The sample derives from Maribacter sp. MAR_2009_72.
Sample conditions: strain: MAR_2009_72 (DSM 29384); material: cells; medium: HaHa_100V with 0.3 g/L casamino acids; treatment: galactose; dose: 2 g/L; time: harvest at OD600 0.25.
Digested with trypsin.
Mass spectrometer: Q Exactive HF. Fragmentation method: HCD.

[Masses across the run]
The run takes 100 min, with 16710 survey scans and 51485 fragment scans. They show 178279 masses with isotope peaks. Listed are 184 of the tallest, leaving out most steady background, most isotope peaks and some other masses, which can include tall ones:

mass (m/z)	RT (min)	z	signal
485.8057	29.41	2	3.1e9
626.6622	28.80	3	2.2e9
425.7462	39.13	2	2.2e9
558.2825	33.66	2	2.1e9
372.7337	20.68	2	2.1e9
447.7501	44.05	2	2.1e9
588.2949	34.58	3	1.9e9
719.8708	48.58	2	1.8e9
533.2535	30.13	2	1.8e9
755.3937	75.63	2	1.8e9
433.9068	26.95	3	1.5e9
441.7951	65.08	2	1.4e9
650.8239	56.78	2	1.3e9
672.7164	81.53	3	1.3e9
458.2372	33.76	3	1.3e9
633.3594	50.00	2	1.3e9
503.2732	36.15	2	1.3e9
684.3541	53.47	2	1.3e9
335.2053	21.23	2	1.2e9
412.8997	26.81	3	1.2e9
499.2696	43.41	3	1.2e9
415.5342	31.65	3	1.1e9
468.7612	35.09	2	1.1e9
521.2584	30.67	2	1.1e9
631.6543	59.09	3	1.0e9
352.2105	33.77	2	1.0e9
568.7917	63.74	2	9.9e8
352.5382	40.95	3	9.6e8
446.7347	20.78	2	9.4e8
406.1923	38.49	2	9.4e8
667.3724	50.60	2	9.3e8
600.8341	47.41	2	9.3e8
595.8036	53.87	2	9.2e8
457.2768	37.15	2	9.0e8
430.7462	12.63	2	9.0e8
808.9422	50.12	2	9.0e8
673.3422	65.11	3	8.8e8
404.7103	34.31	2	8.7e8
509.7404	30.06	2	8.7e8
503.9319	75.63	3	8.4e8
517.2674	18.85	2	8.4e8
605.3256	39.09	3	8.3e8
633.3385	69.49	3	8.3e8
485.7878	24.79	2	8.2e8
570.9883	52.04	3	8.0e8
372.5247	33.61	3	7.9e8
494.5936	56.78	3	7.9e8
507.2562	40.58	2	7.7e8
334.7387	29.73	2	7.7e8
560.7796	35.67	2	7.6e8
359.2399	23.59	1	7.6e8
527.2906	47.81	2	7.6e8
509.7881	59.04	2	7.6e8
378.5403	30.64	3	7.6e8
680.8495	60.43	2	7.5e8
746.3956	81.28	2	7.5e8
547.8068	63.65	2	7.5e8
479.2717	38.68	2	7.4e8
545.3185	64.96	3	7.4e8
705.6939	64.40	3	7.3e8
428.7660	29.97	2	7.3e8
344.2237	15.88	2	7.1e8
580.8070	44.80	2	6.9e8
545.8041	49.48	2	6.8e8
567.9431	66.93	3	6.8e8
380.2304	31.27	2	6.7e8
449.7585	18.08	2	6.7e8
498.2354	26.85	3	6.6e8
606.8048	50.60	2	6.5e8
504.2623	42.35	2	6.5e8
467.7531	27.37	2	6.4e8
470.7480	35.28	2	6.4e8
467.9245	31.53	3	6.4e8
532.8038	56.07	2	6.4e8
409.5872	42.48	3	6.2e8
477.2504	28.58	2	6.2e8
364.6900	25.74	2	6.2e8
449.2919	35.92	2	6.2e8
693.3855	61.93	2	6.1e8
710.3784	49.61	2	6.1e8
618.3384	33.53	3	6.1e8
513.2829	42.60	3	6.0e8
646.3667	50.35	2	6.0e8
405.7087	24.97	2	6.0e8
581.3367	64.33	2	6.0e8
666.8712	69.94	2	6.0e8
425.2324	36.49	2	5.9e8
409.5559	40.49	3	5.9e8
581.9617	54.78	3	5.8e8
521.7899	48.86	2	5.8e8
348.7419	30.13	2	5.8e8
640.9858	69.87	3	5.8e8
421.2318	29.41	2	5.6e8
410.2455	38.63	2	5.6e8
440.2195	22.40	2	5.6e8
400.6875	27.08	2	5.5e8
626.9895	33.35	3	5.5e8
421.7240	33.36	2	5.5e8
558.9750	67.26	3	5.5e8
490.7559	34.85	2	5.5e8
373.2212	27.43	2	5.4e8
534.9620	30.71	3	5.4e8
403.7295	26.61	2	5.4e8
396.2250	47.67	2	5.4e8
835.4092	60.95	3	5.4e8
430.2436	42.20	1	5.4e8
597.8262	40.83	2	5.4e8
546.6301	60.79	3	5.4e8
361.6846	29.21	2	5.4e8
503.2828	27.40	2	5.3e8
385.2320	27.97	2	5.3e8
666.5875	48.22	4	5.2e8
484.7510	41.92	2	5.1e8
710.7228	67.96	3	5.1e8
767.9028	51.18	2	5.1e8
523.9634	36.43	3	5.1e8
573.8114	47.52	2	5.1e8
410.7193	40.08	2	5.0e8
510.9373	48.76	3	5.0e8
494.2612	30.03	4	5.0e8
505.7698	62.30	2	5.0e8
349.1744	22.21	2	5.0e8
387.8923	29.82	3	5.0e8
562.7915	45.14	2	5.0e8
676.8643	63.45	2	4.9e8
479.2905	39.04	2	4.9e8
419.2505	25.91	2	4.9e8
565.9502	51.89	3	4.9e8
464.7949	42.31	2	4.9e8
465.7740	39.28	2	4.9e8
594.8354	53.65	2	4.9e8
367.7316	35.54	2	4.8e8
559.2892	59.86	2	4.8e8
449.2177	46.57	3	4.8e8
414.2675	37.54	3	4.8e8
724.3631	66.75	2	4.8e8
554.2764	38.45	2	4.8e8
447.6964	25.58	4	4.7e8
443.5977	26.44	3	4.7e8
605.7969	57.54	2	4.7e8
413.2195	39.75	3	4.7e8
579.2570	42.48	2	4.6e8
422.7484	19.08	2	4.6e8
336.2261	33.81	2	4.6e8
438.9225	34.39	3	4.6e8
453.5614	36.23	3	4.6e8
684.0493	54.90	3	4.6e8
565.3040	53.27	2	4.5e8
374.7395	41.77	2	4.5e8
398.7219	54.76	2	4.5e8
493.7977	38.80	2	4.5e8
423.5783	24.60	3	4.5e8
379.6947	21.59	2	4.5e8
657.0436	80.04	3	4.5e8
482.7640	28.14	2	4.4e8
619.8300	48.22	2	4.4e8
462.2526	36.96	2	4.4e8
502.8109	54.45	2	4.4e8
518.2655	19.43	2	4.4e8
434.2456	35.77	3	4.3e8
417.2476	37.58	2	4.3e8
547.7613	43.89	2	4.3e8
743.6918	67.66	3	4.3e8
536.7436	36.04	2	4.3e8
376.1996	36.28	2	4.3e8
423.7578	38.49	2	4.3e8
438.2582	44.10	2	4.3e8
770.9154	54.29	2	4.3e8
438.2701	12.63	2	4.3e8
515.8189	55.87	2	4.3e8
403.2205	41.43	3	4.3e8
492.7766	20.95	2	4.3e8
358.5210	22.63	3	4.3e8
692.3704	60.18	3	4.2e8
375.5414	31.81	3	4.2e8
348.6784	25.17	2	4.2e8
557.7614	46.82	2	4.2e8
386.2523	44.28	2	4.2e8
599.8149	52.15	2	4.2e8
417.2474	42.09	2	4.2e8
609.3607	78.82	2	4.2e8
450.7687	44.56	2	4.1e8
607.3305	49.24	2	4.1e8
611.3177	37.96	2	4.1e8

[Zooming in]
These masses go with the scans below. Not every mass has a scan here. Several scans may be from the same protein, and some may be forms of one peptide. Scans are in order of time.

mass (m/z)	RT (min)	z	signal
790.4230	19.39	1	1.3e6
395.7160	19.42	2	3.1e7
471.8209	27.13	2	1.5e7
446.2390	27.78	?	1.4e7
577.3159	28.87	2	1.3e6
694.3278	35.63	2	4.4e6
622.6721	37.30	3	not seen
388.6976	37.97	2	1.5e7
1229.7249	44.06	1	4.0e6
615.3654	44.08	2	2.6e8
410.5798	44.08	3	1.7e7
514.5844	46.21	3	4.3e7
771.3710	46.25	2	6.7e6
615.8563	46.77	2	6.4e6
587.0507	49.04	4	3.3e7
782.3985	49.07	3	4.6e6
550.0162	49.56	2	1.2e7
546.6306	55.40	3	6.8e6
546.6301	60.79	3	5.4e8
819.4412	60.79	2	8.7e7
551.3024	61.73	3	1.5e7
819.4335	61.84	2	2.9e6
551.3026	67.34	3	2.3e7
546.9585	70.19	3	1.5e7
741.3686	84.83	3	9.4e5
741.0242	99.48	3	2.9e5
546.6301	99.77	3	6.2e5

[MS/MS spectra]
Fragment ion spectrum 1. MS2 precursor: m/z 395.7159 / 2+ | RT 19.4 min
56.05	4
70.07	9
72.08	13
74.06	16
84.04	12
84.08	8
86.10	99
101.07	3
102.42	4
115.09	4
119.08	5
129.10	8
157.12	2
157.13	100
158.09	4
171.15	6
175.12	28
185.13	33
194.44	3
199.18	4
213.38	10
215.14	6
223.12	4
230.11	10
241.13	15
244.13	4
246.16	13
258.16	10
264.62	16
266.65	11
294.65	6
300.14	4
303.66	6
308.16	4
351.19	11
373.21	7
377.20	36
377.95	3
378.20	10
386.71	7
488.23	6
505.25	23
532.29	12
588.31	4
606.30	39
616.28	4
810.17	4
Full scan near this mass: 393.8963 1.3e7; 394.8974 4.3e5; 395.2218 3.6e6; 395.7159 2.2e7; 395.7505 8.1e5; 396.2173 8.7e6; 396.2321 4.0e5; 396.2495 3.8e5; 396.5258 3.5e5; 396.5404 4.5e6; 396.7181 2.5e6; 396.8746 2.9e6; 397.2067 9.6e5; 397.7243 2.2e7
Putative peptide: ALTQMAR
Certainty: 99%
Assigned peaks: y1 175.12, y2 246.16, y3 377.20, y4 505.25, y5 606.30, y5^2+ 303.66, b2 185.13, y1-NH3 158.09, y4-NH3 488.23, y5-H2O^2+ 294.65, y6-H2O^2+ 351.19, a2 157.13, precursor-H2O^2+ 386.71, int(LT) 215.14, int(TQ) 230.11, immonium T 74.06, immonium Q-NH3 84.04, immonium L/I 86.10, immonium Q 101.07

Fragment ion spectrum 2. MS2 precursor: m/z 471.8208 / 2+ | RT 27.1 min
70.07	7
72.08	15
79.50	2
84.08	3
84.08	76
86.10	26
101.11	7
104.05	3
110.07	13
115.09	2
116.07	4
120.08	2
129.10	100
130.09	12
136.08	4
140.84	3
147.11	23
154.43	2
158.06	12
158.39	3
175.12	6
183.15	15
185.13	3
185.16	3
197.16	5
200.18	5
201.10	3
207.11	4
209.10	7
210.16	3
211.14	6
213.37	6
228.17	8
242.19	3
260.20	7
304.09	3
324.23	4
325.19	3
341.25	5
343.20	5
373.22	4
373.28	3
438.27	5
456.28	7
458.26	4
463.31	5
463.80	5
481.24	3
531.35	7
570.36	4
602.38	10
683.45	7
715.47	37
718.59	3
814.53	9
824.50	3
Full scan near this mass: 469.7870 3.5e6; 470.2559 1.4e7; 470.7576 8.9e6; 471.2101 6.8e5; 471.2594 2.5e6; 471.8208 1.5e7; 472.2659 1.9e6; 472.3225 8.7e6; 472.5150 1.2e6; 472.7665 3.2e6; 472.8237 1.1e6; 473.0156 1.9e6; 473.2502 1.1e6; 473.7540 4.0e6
Putative peptide: KVLAGTLLK
Certainty: 99%
Assigned peaks: y1 147.11, y2 260.20, y3 373.28, y5 531.35, y6 602.38, y7 715.47, y8 814.53, b2 228.17, b3 341.25, b6 570.36, b7 683.45, y1-H2O 129.10, y1-NH3 130.09, y2-H2O 242.19, b2-H2O 210.16, b2-NH3 211.14, b3-NH3 324.23, a1 101.11, a2 200.18, precursor-NH3^2+ 463.31, int(LAGT) 343.20, immonium V 72.08, immonium K-NH3 84.08, immonium L/I 86.10

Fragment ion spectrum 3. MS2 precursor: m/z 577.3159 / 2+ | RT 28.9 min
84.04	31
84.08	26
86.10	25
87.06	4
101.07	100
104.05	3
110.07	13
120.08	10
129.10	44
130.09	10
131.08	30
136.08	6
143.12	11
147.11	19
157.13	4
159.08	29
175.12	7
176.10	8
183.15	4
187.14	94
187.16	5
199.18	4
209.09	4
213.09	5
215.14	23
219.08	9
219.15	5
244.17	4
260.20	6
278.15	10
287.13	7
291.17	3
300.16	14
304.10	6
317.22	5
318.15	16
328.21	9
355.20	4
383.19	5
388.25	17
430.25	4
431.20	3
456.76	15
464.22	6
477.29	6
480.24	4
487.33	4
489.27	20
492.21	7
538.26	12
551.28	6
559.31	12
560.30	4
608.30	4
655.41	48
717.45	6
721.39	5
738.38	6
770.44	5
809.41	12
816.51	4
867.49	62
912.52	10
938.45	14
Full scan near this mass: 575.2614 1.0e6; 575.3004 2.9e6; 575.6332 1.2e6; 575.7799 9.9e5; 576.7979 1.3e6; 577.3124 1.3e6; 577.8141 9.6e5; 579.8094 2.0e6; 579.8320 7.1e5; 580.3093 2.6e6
Putative peptide: SAQPDPAVAGIK
Certainty: 99%
Assigned peaks: y1 147.11, y2 260.20, y3 317.22, y4 388.25, y5 487.33, y7 655.41, y7^2+ 328.21, y8 770.44, y9 867.49, b2 159.08, b3 287.13, y1-H2O 129.10, y1-NH3 130.09, y10-H2O^2+ 489.27, a2 131.08, int(DPAV) 383.19, int(PDPAV) 480.24, int(PDPAVA) 551.28, immonium Q-NH3 84.04, immonium K-NH3 84.08, immonium L/I 86.10, immonium Q 101.07
Likely interfering peptide: TLEATVNYNK, 2+, precursor 576.80. Ions: b2 215.14, y4 538.26, y6 738.38, y7 809.41, y8 938.45

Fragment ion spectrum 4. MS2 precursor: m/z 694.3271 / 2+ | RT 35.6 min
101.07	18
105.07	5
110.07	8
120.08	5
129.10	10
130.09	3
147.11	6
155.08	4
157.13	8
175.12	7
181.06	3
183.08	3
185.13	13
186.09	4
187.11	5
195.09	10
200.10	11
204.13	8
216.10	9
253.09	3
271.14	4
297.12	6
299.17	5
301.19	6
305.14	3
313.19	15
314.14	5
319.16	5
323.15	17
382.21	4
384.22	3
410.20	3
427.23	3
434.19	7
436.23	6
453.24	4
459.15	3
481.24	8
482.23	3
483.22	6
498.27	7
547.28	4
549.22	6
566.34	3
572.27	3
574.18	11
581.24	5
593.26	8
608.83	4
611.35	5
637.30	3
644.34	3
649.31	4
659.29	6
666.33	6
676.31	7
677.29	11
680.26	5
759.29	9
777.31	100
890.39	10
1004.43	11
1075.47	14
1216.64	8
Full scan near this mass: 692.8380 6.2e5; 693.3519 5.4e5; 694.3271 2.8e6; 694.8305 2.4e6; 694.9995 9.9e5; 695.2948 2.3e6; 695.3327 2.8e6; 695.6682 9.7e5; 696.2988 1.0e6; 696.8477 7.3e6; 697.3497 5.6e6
Putative peptide: IAQANIPMDDDGK
Certainty: 99%
Assigned peaks: y1 147.11, y2 204.13, y3 319.16, y4 434.19, y5 549.22, y6 680.26, y7 777.31, y8 890.39, y9 1004.43, y10 1075.47, b2 185.13, b3 313.19, b4 384.22, b5 498.27, b6 611.35, y1-H2O 129.10, y1-NH3 130.09, y2-NH3 187.11, y7-H2O 759.29, y11-H2O^2+ 593.26, b5-NH3 481.24, a2 157.13, int(AN) 186.09, int(AQ) 200.10, int(AQA) 271.14, int(ANI) 299.17, int(QAN) 314.14, int(QANI) 427.23, int(PMDD) 459.15, int(PMDDD) 574.18, immonium Q 101.07

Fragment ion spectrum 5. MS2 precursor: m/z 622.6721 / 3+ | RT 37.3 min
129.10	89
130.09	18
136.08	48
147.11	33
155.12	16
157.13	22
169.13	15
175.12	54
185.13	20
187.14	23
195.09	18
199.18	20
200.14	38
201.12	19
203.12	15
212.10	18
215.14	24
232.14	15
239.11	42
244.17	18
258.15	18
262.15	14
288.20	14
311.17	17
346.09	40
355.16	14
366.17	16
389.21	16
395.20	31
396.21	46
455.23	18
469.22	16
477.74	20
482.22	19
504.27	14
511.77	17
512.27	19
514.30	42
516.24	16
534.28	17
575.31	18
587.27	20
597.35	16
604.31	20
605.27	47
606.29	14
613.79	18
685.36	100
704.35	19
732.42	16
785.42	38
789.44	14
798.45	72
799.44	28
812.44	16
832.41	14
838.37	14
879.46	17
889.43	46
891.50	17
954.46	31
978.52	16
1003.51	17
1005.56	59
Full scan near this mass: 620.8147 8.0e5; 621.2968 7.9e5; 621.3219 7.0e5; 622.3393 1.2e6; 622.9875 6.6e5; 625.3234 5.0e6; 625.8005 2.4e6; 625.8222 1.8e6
Putative peptide: AEHKAGFVNIIGNPNVGK with an M+1 precursor
Certainty: 85%
Assigned peaks: y1 147.11, y5 514.30, y7 685.36, y8 798.45, b9 954.46, b9^2+ 477.74, b10^2+ 534.28, y1-H2O 129.10, y1-NH3 130.09, b9-NH3^2+ 469.22, int(PNV) 311.17, int(EHK) 395.20

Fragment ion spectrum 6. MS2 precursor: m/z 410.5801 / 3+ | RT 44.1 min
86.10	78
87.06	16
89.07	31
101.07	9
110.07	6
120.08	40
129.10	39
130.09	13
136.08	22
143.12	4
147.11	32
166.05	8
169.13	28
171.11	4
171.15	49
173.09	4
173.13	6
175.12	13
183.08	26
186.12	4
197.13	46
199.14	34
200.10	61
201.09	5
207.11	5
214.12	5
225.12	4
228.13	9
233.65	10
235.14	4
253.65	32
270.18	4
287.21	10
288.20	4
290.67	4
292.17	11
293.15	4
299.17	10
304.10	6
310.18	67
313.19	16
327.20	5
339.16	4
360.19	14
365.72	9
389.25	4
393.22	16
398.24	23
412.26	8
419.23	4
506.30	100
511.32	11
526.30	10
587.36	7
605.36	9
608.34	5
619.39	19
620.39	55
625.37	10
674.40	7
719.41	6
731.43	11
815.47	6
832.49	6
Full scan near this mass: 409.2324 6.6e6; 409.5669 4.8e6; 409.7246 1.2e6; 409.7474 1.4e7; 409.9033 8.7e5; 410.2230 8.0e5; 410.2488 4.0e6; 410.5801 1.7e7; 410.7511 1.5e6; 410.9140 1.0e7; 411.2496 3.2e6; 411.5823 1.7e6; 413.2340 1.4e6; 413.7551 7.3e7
Putative peptide: VVAQLNVPVYK
Certainty: 99%
Assigned peaks: y1 147.11, y2 310.18, y4 506.30, y4^2+ 253.65, y5 605.36, y6 719.41, y7 832.49, b2 199.14, b3 270.18, b4 398.24, b5 511.32, b6 625.37, y1-H2O 129.10, y1-NH3 130.09, y2-H2O 292.17, y2-NH3 293.15, y7-NH3 815.47, b6-NH3 608.34, a2 171.15, int(VA-CO) 143.12, int(VP-CO) 169.13, int(VA) 171.11, int(NV-CO) 186.12, int(VP) 197.13, int(AQ) 200.10, int(NV) 214.12, int(LN) 228.13, int(VAQ) 299.17, int(AQL) 313.19, int(LNV) 327.20, int(PVY) 360.19, int(VAQL) 412.26, immonium L/I 86.10, immonium N 87.06, immonium Q 101.07, immonium Y 136.08

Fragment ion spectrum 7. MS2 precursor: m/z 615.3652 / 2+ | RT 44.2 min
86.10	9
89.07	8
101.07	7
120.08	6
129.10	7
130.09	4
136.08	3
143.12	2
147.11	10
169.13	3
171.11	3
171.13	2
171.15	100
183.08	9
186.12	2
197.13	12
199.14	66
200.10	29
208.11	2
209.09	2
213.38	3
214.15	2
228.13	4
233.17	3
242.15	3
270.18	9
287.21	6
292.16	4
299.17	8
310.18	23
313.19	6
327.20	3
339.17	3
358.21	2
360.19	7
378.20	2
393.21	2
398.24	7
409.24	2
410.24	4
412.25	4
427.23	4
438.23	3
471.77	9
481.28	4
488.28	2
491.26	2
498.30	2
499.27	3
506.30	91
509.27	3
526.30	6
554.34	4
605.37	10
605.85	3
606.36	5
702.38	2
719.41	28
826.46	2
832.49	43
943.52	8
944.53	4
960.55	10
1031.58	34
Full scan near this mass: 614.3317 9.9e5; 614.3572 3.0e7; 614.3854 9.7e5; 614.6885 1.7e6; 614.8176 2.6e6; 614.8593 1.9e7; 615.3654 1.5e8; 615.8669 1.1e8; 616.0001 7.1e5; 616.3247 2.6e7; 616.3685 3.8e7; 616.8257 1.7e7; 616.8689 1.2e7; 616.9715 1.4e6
Same neutral mass as scan 6, in a different charge state and at about the same time. Shared peaks include that scan's b3, b4, y1, y2, y4, y5, y6 and y7.
Putative peptide: VVAQLNVPVYK
Certainty: 99%
Assigned peaks: y1 147.11, y2 310.18, y3 409.24, y4 506.30, y5 605.37, y6 719.41, y7 832.49, y8 960.55, y9 1031.58, b2 199.14, b3 270.18, b4 398.24, y1-H2O 129.10, y1-NH3 130.09, y2-H2O 292.16, y4-H2O 488.28, y6-NH3 702.38, y8-NH3 943.52, a2 171.15, precursor-H2O^2+ 606.36, int(VA-CO) 143.12, int(VP-CO) 169.13, int(VA) 171.11, int(VP) 197.13, int(AQ) 200.10, int(QL-CO) 214.15, int(LN) 228.13, int(QL) 242.15, int(VAQ) 299.17, int(AQL) 313.19, int(LNV) 327.20, int(PVY) 360.19, int(NVPV) 410.24, int(VAQL) 412.25, int(AQLN) 427.23, immonium L/I 86.10, immonium Q 101.07, immonium Y 136.08

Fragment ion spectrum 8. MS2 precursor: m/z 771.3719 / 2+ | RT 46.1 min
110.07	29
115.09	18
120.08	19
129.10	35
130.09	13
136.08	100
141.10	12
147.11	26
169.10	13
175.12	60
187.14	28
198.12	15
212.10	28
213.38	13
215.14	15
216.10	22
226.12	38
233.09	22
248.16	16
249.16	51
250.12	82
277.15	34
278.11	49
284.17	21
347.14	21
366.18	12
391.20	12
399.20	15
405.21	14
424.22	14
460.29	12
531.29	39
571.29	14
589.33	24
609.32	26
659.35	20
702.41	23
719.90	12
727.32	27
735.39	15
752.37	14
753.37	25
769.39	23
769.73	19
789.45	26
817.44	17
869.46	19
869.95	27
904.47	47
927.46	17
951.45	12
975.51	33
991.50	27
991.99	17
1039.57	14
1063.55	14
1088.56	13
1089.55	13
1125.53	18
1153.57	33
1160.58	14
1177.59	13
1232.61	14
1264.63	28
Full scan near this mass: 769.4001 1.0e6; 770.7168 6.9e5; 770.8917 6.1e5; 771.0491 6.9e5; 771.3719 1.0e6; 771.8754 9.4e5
Putative peptide: NYSNYQLFLDHK
Certainty: 99%
Assigned peaks: y1 147.11, y2 284.17, y3 399.20, y5 659.35, y8 1063.55, y9 1177.59, y10 1264.63, b2 278.11, y1-H2O 129.10, y1-NH3 130.09, y9-NH3 1160.58, b3-H2O 347.14, b9-H2O 1125.53, a2 250.12, int(LDH) 366.18, int(YQL) 405.21, immonium H 110.07, immonium F 120.08, immonium Y 136.08

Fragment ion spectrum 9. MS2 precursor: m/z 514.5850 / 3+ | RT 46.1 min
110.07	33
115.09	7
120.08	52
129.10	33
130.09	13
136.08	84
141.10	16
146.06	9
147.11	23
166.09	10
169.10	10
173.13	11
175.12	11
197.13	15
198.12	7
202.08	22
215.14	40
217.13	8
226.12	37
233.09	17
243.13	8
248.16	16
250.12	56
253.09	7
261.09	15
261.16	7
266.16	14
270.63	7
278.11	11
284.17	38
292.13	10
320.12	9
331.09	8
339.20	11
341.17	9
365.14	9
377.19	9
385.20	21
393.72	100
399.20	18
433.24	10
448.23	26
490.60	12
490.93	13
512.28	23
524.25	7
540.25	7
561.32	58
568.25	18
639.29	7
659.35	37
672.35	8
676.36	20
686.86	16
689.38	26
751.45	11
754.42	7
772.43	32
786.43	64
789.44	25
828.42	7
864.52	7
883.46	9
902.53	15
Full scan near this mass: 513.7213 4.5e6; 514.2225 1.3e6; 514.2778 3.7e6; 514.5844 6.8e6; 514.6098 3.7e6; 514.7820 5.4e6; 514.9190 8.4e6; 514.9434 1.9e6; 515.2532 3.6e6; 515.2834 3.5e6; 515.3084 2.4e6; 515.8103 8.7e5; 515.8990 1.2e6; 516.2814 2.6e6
The same neutral mass as scan 8, at another charge and at about the same time. Recurring here: that scan's b2, y1, y2, y3 and y5.
Putative peptide: NYSNYQLFLDHK
Certainty: 99%
Assigned peaks: y1 147.11, y2 284.17, y3 399.20, y4 512.28, y5 659.35, y6 772.43, b2 278.11, b3 365.14, y1-H2O 129.10, y1-NH3 130.09, y2-H2O 266.16, y6-H2O 754.42, y7-NH3 883.46, b2-NH3 261.09, a2 250.12, immonium H 110.07, immonium F 120.08, immonium Y 136.08
Likely interfering peptide: APFDAHILTQNVSK, 3+, precursor 514.28. Ions: b2 169.10, b6 639.29, y6 676.36, y7 789.44, y8 902.53

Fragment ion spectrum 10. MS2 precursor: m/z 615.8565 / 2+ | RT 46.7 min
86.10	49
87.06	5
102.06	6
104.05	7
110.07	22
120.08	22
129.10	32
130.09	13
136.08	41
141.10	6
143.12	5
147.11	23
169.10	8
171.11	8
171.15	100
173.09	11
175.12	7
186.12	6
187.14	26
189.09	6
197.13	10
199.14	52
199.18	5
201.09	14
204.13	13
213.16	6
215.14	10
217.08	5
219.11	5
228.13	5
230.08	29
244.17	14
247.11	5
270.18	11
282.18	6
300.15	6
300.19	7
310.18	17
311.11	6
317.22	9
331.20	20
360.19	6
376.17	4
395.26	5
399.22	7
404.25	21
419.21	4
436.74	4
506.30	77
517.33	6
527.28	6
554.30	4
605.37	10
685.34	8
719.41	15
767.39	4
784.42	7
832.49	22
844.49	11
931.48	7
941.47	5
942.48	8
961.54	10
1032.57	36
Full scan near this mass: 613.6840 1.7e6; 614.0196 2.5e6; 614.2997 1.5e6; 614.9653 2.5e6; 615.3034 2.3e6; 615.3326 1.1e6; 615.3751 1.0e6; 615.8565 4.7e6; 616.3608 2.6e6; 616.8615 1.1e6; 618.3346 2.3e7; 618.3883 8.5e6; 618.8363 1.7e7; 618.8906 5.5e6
Relative to scan 6, this peptide measures about 0.98 Da heavier. Shared peaks include scan 6's b2, b3, y1, y2, y4, y5, y6 and y7. Moved by the same mass: that scan's b4 to 399.22.
Putative peptide: VVAQ[Deamidated]LNVPVYK
Certainty: 99%
Assigned peaks: y1 147.11, y2 310.18, y4 506.30, y5 605.37, y6 719.41, y7 832.49, y8 961.54, y9 1032.57, b2 199.14, b3 270.18, b4 399.22, y1-H2O 129.10, y1-NH3 130.09, a2 171.15, int(VA-CO) 143.12, int(VA) 171.11, int(AQ[Deamidated]-CO) 173.09, int(VP) 197.13, int(AQ[Deamidated]) 201.09, int(LN) 228.13, int(VAQ[Deamidated]) 300.15, int(PVY) 360.19, immonium L/I 86.10, immonium N 87.06, immonium Y 136.08

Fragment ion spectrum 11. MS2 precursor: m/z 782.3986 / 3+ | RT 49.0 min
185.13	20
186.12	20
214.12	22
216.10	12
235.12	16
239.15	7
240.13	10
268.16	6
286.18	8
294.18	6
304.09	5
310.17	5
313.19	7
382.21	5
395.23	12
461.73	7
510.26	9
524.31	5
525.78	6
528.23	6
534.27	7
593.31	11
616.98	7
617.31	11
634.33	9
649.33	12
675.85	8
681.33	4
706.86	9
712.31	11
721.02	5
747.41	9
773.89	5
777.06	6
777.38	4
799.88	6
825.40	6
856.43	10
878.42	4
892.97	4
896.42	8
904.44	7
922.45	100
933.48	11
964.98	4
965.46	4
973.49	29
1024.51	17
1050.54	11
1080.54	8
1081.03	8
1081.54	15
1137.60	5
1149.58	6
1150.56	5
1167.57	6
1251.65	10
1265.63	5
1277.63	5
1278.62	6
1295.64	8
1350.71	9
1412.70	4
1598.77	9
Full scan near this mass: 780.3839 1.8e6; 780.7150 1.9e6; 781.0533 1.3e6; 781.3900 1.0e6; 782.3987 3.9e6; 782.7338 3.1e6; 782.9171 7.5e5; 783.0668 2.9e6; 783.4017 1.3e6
Putative peptide: AITNPHIADFSQKPLSDDTFK
Certainty: 99%
Assigned peaks: y2 294.18, y3 395.23, y4 510.26, y6 712.31, y7 825.40, y8 922.45, y8^2+ 461.73, y9 1050.54, y9^2+ 525.78, y11 1265.63, y12 1412.70, y12^2+ 706.86, y14 1598.77, y14^2+ 799.88, y15^2+ 856.43, y17^2+ 973.49, y19^2+ 1081.03, b2 185.13, b3 286.18, b6 634.33, b7 747.41, b9 933.48, b10 1080.54, b11 1167.57, b12 1295.64, y8-H2O 904.44, y17-NH3^2+ 964.98, b3-H2O 268.16, b4-H2O 382.21, b6-NH3 617.31, b11-H2O 1149.58, b11-NH3 1150.56, b12-H2O 1277.63, b12-NH3 1278.62, int(TN) 216.10, int(PH) 235.12, int(PLSDD) 528.23, int(PHIAD) 534.27, int(PHIADF) 681.33

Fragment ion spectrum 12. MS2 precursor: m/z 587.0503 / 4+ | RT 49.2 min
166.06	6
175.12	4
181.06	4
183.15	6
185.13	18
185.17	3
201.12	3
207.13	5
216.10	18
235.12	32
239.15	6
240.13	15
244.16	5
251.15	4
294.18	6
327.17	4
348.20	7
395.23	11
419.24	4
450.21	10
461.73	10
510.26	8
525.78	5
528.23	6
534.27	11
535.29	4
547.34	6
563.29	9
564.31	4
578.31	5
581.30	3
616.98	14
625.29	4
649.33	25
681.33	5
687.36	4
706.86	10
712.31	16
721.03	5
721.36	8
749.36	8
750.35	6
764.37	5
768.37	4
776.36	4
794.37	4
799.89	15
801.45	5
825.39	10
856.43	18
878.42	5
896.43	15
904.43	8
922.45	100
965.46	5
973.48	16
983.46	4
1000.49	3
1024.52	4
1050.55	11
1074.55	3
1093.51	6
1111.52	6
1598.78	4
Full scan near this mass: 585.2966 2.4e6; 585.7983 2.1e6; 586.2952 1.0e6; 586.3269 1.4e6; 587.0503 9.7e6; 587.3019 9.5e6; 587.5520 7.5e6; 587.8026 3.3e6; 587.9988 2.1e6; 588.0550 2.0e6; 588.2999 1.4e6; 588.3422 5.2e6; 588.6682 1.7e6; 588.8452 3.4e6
The same neutral mass as scan 11, at another charge and at about the same time. Shared peaks include scan 11's y8^2+, y9, y9^2+, y12^2+, y14, y14^2+, y15^2+ and y17^2+.
Putative peptide: AITNPHIADFSQKPLSDDTFK
Certainty: 99%
Assigned peaks: y2 294.18, y3 395.23, y4 510.26, y5 625.29, y6 712.31, y7 825.39, y8 922.45, y8^2+ 461.73, y9 1050.55, y9^2+ 525.78, y12^2+ 706.86, y13^2+ 764.37, y14 1598.78, y14^2+ 799.89, y15^2+ 856.43, y16^3+ 616.98, y17^2+ 973.48, y17^3+ 649.33, y19^3+ 721.03, b2 185.13, y8-H2O 904.43, y10-NH3^2+ 581.30, int(LS) 201.12, int(PH-CO) 207.13, int(TN) 216.10, int(PH) 235.12, int(HI) 251.15, int(PHI) 348.20, int(TNPH) 450.21, int(PLSDD) 528.23, int(PHIAD) 534.27, int(PHIADF) 681.33, y19^3+ isotope 721.36

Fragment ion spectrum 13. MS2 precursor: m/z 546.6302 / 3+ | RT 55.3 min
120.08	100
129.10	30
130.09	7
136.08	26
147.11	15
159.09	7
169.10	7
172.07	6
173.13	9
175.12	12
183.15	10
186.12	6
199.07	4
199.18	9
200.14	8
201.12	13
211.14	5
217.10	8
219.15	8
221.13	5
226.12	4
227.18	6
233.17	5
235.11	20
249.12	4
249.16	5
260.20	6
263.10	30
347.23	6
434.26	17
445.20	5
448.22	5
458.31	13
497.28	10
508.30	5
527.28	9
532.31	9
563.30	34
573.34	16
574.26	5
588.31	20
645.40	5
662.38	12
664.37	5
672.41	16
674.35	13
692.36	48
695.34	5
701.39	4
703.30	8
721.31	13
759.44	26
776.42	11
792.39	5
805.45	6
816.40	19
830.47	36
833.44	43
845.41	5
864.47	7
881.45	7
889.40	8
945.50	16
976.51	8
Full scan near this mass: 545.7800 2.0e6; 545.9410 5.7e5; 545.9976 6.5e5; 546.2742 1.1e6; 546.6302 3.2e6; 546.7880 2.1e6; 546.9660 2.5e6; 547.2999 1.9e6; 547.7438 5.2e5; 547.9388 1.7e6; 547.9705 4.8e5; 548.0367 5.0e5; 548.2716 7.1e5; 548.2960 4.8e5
Putative peptide: KSLESFLGNVESSLK
Certainty: 99%
Assigned peaks: y1 147.11, y2 260.20, y3 347.23, y4 434.26, y5 563.30, y6 662.38, y7 776.42, y8 833.44, b6 692.36, b7 805.45, b9 976.51, y1-H2O 129.10, y1-NH3 130.09, b5-H2O 527.28, b6-H2O 674.35, int(GN) 172.07, int(SL-CO) 173.13, int(SL) 201.12, int(SF) 235.11, immonium F 120.08

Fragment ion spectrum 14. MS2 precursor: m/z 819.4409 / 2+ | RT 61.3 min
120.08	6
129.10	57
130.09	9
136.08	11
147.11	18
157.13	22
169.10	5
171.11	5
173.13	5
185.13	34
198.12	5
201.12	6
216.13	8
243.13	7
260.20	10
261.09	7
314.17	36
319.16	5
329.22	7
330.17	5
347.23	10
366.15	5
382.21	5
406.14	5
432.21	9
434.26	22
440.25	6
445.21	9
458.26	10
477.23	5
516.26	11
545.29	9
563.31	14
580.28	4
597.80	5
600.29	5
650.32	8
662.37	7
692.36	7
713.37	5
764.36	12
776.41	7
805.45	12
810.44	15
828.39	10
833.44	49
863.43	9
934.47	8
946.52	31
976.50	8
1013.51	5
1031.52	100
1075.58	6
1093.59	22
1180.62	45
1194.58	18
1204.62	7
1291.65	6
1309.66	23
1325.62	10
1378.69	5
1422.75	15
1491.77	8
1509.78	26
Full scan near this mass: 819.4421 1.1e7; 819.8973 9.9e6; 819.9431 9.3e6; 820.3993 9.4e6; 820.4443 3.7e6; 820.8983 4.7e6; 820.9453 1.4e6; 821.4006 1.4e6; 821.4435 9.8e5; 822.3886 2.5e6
Same neutral mass as scan 13, at another charge, but 6 min later. Shared peaks include scan 13's b9, y1, y2, y3, y4, y6, y7 and y8.
Putative peptide: KSLESFLGNVESSLK
Certainty: 99%
Assigned peaks: y1 147.11, y2 260.20, y3 347.23, y4 434.26, y6 662.37, y7 776.41, y8 833.44, y9 946.52, y10 1093.59, y11 1180.62, y12 1309.66, y13 1422.75, y14 1509.78, b2 216.13, b3 329.22, b4 458.26, b5 545.29, b6 692.36, b7 805.45, b9 976.50, b10 1075.58, b11 1204.62, b12 1291.65, b13 1378.69, b14 1491.77, y1-H2O 129.10, y1-NH3 130.09, b2-H2O 198.12, b4-H2O 440.25, precursor-H2O^2+ 810.44, int(LG) 171.11, int(SL-CO) 173.13, int(SL) 201.12, int(LE) 243.13, int(SLE) 330.17, int(LESF) 477.23, immonium F 120.08
Likely interfering peptide: ALEMYPAVNSMIDGK, 2+, precursor 819.90. Ions: b2 185.13, b3 314.17, y3 319.16, b4 445.21, y6 650.32, y7 764.36, y8 863.43, y9 934.47, y10 1031.52, y11 1194.58, y12 1325.62

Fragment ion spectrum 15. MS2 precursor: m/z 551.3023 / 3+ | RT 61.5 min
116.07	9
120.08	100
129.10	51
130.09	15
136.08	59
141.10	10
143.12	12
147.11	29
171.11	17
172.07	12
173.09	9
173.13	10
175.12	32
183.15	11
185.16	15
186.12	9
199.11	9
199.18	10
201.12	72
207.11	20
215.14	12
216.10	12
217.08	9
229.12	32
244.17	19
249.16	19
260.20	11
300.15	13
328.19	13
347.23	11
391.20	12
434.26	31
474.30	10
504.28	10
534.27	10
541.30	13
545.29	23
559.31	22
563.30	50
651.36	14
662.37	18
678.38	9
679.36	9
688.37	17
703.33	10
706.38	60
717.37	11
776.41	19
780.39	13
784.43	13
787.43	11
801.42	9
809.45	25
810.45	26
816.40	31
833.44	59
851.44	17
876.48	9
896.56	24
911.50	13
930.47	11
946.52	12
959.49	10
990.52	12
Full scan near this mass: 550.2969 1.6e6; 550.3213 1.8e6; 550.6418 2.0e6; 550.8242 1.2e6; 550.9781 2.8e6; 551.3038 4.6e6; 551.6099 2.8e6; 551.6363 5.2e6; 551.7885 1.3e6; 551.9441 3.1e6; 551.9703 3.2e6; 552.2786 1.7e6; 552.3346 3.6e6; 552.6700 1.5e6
Compared with scan 13, this peptide measures about 14.02 Da heavier. Recurring here: that scan's y1, y2, y3, y4, y5, y6, y7 and y8. Shifted by that mass: that scan's b6 to 706.38, b9 to 990.52.
Putative peptide: KSLE[Methyl]SFLGNVESSLK
Certainty: 80%
Assigned peaks: y1 147.11, y2 260.20, y3 347.23, y4 434.26, y5 563.30, y6 662.37, y7 776.41, y8 833.44, y9 946.52, b5 559.31, b6 706.38, b8 876.48, b9 990.52, b10^2+ 545.29, y1-H2O 129.10, y1-NH3 130.09, y8-NH3 816.40, b2-NH3 199.11, b5-H2O 541.30, b6-H2O 688.37, a6 678.38, int(LG-CO) 143.12, int(LG) 171.11, int(GN) 172.07, int(SL-CO) 173.13, int(SL) 201.12, int(ES) 217.08, int(VE) 229.12, immonium F 120.08

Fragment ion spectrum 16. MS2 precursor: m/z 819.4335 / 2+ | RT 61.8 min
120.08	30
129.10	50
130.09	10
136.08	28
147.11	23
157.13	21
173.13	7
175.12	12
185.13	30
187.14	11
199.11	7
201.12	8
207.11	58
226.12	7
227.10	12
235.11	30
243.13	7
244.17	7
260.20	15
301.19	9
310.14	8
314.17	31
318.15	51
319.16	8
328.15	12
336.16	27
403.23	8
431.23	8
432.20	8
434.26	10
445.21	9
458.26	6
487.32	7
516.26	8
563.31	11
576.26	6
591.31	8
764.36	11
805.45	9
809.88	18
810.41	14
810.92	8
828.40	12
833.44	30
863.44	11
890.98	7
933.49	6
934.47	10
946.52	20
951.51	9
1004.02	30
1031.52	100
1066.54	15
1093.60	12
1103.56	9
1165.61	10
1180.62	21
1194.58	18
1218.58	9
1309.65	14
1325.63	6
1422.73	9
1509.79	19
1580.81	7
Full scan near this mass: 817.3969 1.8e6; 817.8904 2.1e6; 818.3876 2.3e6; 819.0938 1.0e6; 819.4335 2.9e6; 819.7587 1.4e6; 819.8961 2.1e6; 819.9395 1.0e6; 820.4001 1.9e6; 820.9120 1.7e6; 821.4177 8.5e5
The same precursor as scan 14. Recurring here: that scan's y4, y8, y9, y10, y11, y12, y13 and y14.
Putative peptide: KSLESFLGNVESSLK
Certainty: 90%
Assigned peaks: y1 147.11, y2 260.20, y4 434.26, y5 563.31, y8 833.44, y9 946.52, y10 1093.60, y11 1180.62, y12 1309.65, y13 1422.73, y14 1509.79, b4 458.26, b7 805.45, b7^2+ 403.23, y1-H2O 129.10, y1-NH3 130.09, b2-NH3 199.11, precursor-NH3^2+ 810.92, immonium F 120.08
Likely interfering peptide: ALEMYPAVNSMIDGK, 2+, precursor 819.90. Ions: b2 185.13, b3 314.17, y3 319.16, b4 445.21, y7 764.36, y8 863.44, y9 934.47, y10 1031.52, y12 1325.63

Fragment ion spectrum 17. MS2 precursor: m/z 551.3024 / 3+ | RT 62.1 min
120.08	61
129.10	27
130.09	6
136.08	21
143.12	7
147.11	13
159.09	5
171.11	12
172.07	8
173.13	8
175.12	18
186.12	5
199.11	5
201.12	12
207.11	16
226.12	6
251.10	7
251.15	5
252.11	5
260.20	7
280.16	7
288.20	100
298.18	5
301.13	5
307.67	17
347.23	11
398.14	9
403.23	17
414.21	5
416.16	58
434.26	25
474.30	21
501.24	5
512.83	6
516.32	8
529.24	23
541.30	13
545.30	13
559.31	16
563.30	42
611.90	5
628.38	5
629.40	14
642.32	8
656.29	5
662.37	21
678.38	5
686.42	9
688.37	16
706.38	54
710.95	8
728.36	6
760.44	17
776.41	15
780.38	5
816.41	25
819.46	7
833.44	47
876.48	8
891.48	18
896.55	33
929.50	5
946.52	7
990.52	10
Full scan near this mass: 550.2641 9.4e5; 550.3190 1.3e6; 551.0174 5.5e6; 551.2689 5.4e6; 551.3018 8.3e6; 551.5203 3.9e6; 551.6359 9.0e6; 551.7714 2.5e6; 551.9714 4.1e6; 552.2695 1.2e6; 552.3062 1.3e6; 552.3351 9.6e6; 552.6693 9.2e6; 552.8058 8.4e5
Compared with scan 13, this peptide measures about 14.02 Da heavier. Recurring here: scan 13's y1, y2, y3, y4, y5, y6, y7 and y8. Shifted by that mass: that scan's b6 to 706.38, b7 to 819.46, b9 to 990.52.
Putative peptide: KSLE[Methyl]SFLGNVESSLK
Certainty: 85%
Assigned peaks: y1 147.11, y2 260.20, y3 347.23, y4 434.26, y5 563.30, y6 662.37, y7 776.41, y8 833.44, y9 946.52, b5 559.31, b6 706.38, b7 819.46, b8 876.48, b9 990.52, b10^2+ 545.30, y1-H2O 129.10, y1-NH3 130.09, y8-NH3 816.41, y9-NH3 929.50, b2-NH3 199.11, b5-H2O 541.30, b6-H2O 688.37, a6 678.38, int(LG-CO) 143.12, int(LG) 171.11, int(GN) 172.07, int(SL-CO) 173.13, int(SL) 201.12, immonium F 120.08

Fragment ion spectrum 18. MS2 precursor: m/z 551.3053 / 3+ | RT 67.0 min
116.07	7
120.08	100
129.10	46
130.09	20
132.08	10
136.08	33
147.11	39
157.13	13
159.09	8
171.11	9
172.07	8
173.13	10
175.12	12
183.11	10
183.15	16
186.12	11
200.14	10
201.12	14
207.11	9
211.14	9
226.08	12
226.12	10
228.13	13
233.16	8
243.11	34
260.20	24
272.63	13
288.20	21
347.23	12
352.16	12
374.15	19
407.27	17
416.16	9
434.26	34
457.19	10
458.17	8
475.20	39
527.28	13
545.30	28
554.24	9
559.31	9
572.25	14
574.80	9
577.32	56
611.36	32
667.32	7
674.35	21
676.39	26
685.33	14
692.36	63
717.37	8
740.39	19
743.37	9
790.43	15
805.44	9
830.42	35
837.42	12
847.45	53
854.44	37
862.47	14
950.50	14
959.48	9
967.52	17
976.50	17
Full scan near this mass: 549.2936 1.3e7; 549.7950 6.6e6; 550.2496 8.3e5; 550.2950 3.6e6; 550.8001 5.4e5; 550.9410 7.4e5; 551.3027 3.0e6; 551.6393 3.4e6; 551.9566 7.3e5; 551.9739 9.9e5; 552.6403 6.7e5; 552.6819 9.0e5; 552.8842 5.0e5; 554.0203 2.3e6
The same precursor as scan 17, but 5 min later. A modification may sit on another residue here, which would move the fragments between the two sites. Shared peaks include scan 17's y1, y2, y3 and y4.
Putative peptide: KSLESFLGNVE[Methyl]SSLK
Certainty: 90%
Assigned peaks: y1 147.11, y2 260.20, y3 347.23, y4 434.26, y5 577.32, y6 676.39, y7 790.43, y8 847.45, b5 545.30, b6 692.36, b7 805.44, b8 862.47, b9 976.50, y1-H2O 129.10, y1-NH3 130.09, y5-H2O 559.31, y8-NH3 830.42, b5-H2O 527.28, b6-H2O 674.35, b9-NH3 959.48, int(LG) 171.11, int(GN) 172.07, int(SL-CO) 173.13, int(SL-H2O) 183.11, int(SL) 201.12, immonium F 120.08

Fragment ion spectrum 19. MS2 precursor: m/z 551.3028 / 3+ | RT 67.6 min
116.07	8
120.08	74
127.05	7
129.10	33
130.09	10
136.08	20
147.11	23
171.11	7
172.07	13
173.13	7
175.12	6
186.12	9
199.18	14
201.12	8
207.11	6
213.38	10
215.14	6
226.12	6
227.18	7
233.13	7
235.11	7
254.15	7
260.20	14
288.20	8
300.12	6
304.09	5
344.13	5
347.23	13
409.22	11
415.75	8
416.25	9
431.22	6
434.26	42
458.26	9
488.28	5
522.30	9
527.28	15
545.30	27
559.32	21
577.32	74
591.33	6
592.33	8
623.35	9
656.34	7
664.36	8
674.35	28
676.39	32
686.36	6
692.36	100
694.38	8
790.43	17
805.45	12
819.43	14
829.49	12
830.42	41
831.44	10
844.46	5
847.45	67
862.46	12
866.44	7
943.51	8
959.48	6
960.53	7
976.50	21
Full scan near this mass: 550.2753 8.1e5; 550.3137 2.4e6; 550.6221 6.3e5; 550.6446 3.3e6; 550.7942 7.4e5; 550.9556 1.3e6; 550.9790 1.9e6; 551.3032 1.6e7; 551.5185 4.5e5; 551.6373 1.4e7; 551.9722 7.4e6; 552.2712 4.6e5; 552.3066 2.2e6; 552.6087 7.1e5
Same precursor as scan 17, but 5 min later. A modification may sit on another residue here, which would move the fragments between the two sites. Recurring here: that scan's y1, y2, y3 and y4.
Putative peptide: KSLESFLGNVE[Methyl]SSLK
Certainty: 90%
Assigned peaks: y1 147.11, y2 260.20, y3 347.23, y4 434.26, y5 577.32, y6 676.39, y7 790.43, y8 847.45, y9 960.53, b4 458.26, b5 545.30, b6 692.36, b7 805.45, b8 862.46, b9 976.50, y1-H2O 129.10, y1-NH3 130.09, y4-H2O 416.25, y5-H2O 559.32, y8-NH3 830.42, y9-NH3 943.51, b5-H2O 527.28, b6-H2O 674.35, b8-H2O 844.46, b9-NH3 959.48, a6 664.36, int(LG) 171.11, int(GN) 172.07, int(SL-CO) 173.13, int(SL) 201.12, int(SF-CO) 207.11, int(SF) 235.11, immonium F 120.08

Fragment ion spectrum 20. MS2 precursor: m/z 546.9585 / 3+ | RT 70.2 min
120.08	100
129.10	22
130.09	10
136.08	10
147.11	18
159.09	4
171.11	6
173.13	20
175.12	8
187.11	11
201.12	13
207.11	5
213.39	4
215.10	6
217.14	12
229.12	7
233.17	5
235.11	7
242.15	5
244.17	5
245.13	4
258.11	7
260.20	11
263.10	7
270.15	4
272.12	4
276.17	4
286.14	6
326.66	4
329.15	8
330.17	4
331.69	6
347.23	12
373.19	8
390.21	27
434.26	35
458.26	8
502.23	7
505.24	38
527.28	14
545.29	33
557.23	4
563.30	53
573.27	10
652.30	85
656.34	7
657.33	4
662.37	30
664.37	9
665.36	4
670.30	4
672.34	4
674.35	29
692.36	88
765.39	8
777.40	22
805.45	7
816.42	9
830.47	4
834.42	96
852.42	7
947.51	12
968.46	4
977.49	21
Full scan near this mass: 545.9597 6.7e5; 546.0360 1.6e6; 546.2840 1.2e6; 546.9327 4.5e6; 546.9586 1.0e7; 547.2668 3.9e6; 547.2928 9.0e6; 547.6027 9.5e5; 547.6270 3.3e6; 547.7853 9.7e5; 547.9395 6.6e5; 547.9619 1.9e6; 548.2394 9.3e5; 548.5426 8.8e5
Compared with scan 13, the neutral mass is about 0.98 Da heavier. Recurring here: that scan's b6, b7, y1, y2, y3, y4, y5 and y6. Moved by the same mass: scan 13's b9 to 977.49, y7 to 777.40, y8 to 834.42.
Putative peptide: KSLESFLGN[Deamidated]VESSLK
Certainty: 99%
Assigned peaks: y1 147.11, y2 260.20, y3 347.23, y4 434.26, y5 563.30, y6 662.37, y6^2+ 331.69, y7 777.40, y8 834.42, y9 947.51, b4 458.26, b5 545.29, b6 692.36, b7 805.45, b9 977.49, y1-H2O 129.10, y1-NH3 130.09, y8-H2O 816.42, b5-H2O 527.28, b6-H2O 674.35, a6 664.37, int(LG) 171.11, int(SL-CO) 173.13, int(N[Deamidated]V-CO) 187.11, int(SL) 201.12, int(SF-CO) 207.11, int(N[Deamidated]V) 215.10, int(VE) 229.12, int(SF) 235.11, int(GN[Deamidated]V) 272.12, int(LGN[Deamidated]) 286.14, int(SLE) 330.17, immonium F 120.08

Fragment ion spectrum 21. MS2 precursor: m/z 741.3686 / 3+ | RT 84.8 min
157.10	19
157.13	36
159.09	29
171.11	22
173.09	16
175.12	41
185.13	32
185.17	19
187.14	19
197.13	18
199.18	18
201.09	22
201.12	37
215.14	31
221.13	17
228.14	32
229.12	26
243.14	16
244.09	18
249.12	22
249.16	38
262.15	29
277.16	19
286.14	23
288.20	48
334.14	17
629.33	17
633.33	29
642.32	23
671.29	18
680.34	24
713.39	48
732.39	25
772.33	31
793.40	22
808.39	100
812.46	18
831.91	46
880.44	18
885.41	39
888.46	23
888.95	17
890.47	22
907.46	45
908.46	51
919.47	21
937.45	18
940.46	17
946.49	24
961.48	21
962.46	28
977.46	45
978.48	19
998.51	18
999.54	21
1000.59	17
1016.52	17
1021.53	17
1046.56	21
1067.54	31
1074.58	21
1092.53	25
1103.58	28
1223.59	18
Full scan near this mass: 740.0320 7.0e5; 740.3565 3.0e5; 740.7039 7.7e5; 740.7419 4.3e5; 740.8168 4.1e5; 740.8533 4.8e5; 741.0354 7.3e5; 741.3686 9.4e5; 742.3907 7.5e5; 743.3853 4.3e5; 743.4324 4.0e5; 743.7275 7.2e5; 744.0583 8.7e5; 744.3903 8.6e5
Putative peptide: LHNAELDIEGMLLTMYDSR with an M+1 precursor
Certainty: 85%
Assigned peaks: y1 175.12, y2 262.15, y5 671.29, y6 772.33, y7 885.41, y8 998.51, b7 793.40, b10 1092.53, b11 1223.59, y17-NH3^2+ 977.46, b8-H2O 888.46

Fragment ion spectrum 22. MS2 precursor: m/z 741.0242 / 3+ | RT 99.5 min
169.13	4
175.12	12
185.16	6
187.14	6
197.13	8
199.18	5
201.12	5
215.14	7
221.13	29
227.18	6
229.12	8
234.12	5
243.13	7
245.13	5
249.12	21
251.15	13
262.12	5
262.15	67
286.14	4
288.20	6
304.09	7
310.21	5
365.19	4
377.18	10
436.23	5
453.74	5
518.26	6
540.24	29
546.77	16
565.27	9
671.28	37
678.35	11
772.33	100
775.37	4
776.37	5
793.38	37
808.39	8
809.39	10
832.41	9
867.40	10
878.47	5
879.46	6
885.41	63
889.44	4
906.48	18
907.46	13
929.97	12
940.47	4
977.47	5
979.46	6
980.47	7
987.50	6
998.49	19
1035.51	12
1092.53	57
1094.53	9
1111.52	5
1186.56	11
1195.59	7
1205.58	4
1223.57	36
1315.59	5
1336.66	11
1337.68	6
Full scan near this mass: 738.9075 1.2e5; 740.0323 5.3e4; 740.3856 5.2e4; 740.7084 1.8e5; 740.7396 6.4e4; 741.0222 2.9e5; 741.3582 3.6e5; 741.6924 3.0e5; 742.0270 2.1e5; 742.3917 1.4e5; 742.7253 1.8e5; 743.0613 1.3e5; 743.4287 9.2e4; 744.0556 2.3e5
Putative peptide: LHNAELDIEGMLLTMYDSR
Certainty: 99%
Assigned peaks: y1 175.12, y2 262.15, y3 377.18, y4 540.24, y5 671.28, y6 772.33, y7 885.41, y8 998.49, y10 1186.56, y11 1315.59, b2 251.15, b3 365.19, b4 436.23, b5 565.27, b6 678.35, b7 793.38, b8 906.48, b8^2+ 453.74, b9 1035.51, b9^2+ 518.26, b10 1092.53, b10^2+ 546.77, b11 1223.57, b12 1336.66, b17^2+ 980.47, y2-NH3 245.13, y7-H2O 867.40, y9-H2O 1111.52, b7-H2O 775.37, b7-NH3 776.37, b8-NH3 889.44, b15-H2O^2+ 832.41, a8 878.47, int(LT-CO) 187.14, int(LT-H2O) 197.13, int(LL-CO) 199.18, int(LD-CO) 201.12, int(LT) 215.14, int(LL) 227.18, int(LD) 229.12, int(EL) 243.13

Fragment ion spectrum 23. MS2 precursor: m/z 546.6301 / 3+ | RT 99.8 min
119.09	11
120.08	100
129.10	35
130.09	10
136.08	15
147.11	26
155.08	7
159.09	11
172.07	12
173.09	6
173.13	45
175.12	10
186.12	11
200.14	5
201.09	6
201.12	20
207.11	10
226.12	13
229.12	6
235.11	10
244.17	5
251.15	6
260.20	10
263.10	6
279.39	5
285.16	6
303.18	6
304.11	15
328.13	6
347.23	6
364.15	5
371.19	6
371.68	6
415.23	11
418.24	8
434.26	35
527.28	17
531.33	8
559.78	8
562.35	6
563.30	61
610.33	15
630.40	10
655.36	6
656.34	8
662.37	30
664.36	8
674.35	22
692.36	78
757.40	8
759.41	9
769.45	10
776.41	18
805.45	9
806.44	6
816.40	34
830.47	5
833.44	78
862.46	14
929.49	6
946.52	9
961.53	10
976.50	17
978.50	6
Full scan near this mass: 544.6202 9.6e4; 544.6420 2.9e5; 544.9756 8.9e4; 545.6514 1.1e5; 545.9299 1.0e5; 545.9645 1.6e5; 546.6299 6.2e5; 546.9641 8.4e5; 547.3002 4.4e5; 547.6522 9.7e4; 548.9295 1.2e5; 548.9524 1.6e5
The same precursor as scan 13, but 44 min later. The peaks in common include that scan's y1, y2, y3, y4, y5, y6, y7 and y8.
Putative peptide: KSLESFLGNVESSLK
Certainty: 99%
Assigned peaks: y1 147.11, y2 260.20, y3 347.23, y4 434.26, y5 563.30, y6 662.37, y7 776.41, y8 833.44, y9 946.52, b6 692.36, b7 805.45, b8 862.46, b9 976.50, y1-H2O 129.10, y1-NH3 130.09, y8-NH3 816.40, y9-NH3 929.49, b5-H2O 527.28, b6-H2O 674.35, int(GN) 172.07, int(SL-CO) 173.13, int(SL) 201.12, int(SF-CO) 207.11, int(VE) 229.12, int(SF) 235.11, int(LGN) 285.16, int(ESF) 364.15, immonium F 120.08

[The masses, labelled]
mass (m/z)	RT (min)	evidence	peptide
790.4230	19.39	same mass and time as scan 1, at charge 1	ALTQMAR
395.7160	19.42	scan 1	ALTQMAR
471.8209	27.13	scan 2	KVLAGTLLK
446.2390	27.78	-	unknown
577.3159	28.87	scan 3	SAQPDPAVAGIK
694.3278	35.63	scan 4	IAQANIPMDDDGK
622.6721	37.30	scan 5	AEHKAGFVNIIGNPNVGK with an M+1 precursor
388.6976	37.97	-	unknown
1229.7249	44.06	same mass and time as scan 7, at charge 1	VVAQLNVPVYK
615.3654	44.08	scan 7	VVAQLNVPVYK
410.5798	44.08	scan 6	VVAQLNVPVYK
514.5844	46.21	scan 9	NYSNYQLFLDHK
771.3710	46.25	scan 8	NYSNYQLFLDHK
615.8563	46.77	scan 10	VVAQ[Deamidated]LNVPVYK
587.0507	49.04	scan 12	AITNPHIADFSQKPLSDDTFK
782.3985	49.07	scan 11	AITNPHIADFSQKPLSDDTFK
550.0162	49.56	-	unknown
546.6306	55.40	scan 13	KSLESFLGNVESSLK
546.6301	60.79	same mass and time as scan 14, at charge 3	KSLESFLGNVESSLK
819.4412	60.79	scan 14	KSLESFLGNVESSLK
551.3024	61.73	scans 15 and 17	KSLE[Methyl]SFLGNVESSLK
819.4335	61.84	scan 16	KSLESFLGNVESSLK
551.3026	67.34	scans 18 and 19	KSLESFLGNVE[Methyl]SSLK
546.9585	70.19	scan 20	KSLESFLGN[Deamidated]VESSLK
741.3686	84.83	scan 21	LHNAELDIEGMLLTMYDSR with an M+1 precursor
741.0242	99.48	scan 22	LHNAELDIEGMLLTMYDSR
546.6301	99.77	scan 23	KSLESFLGNVESSLK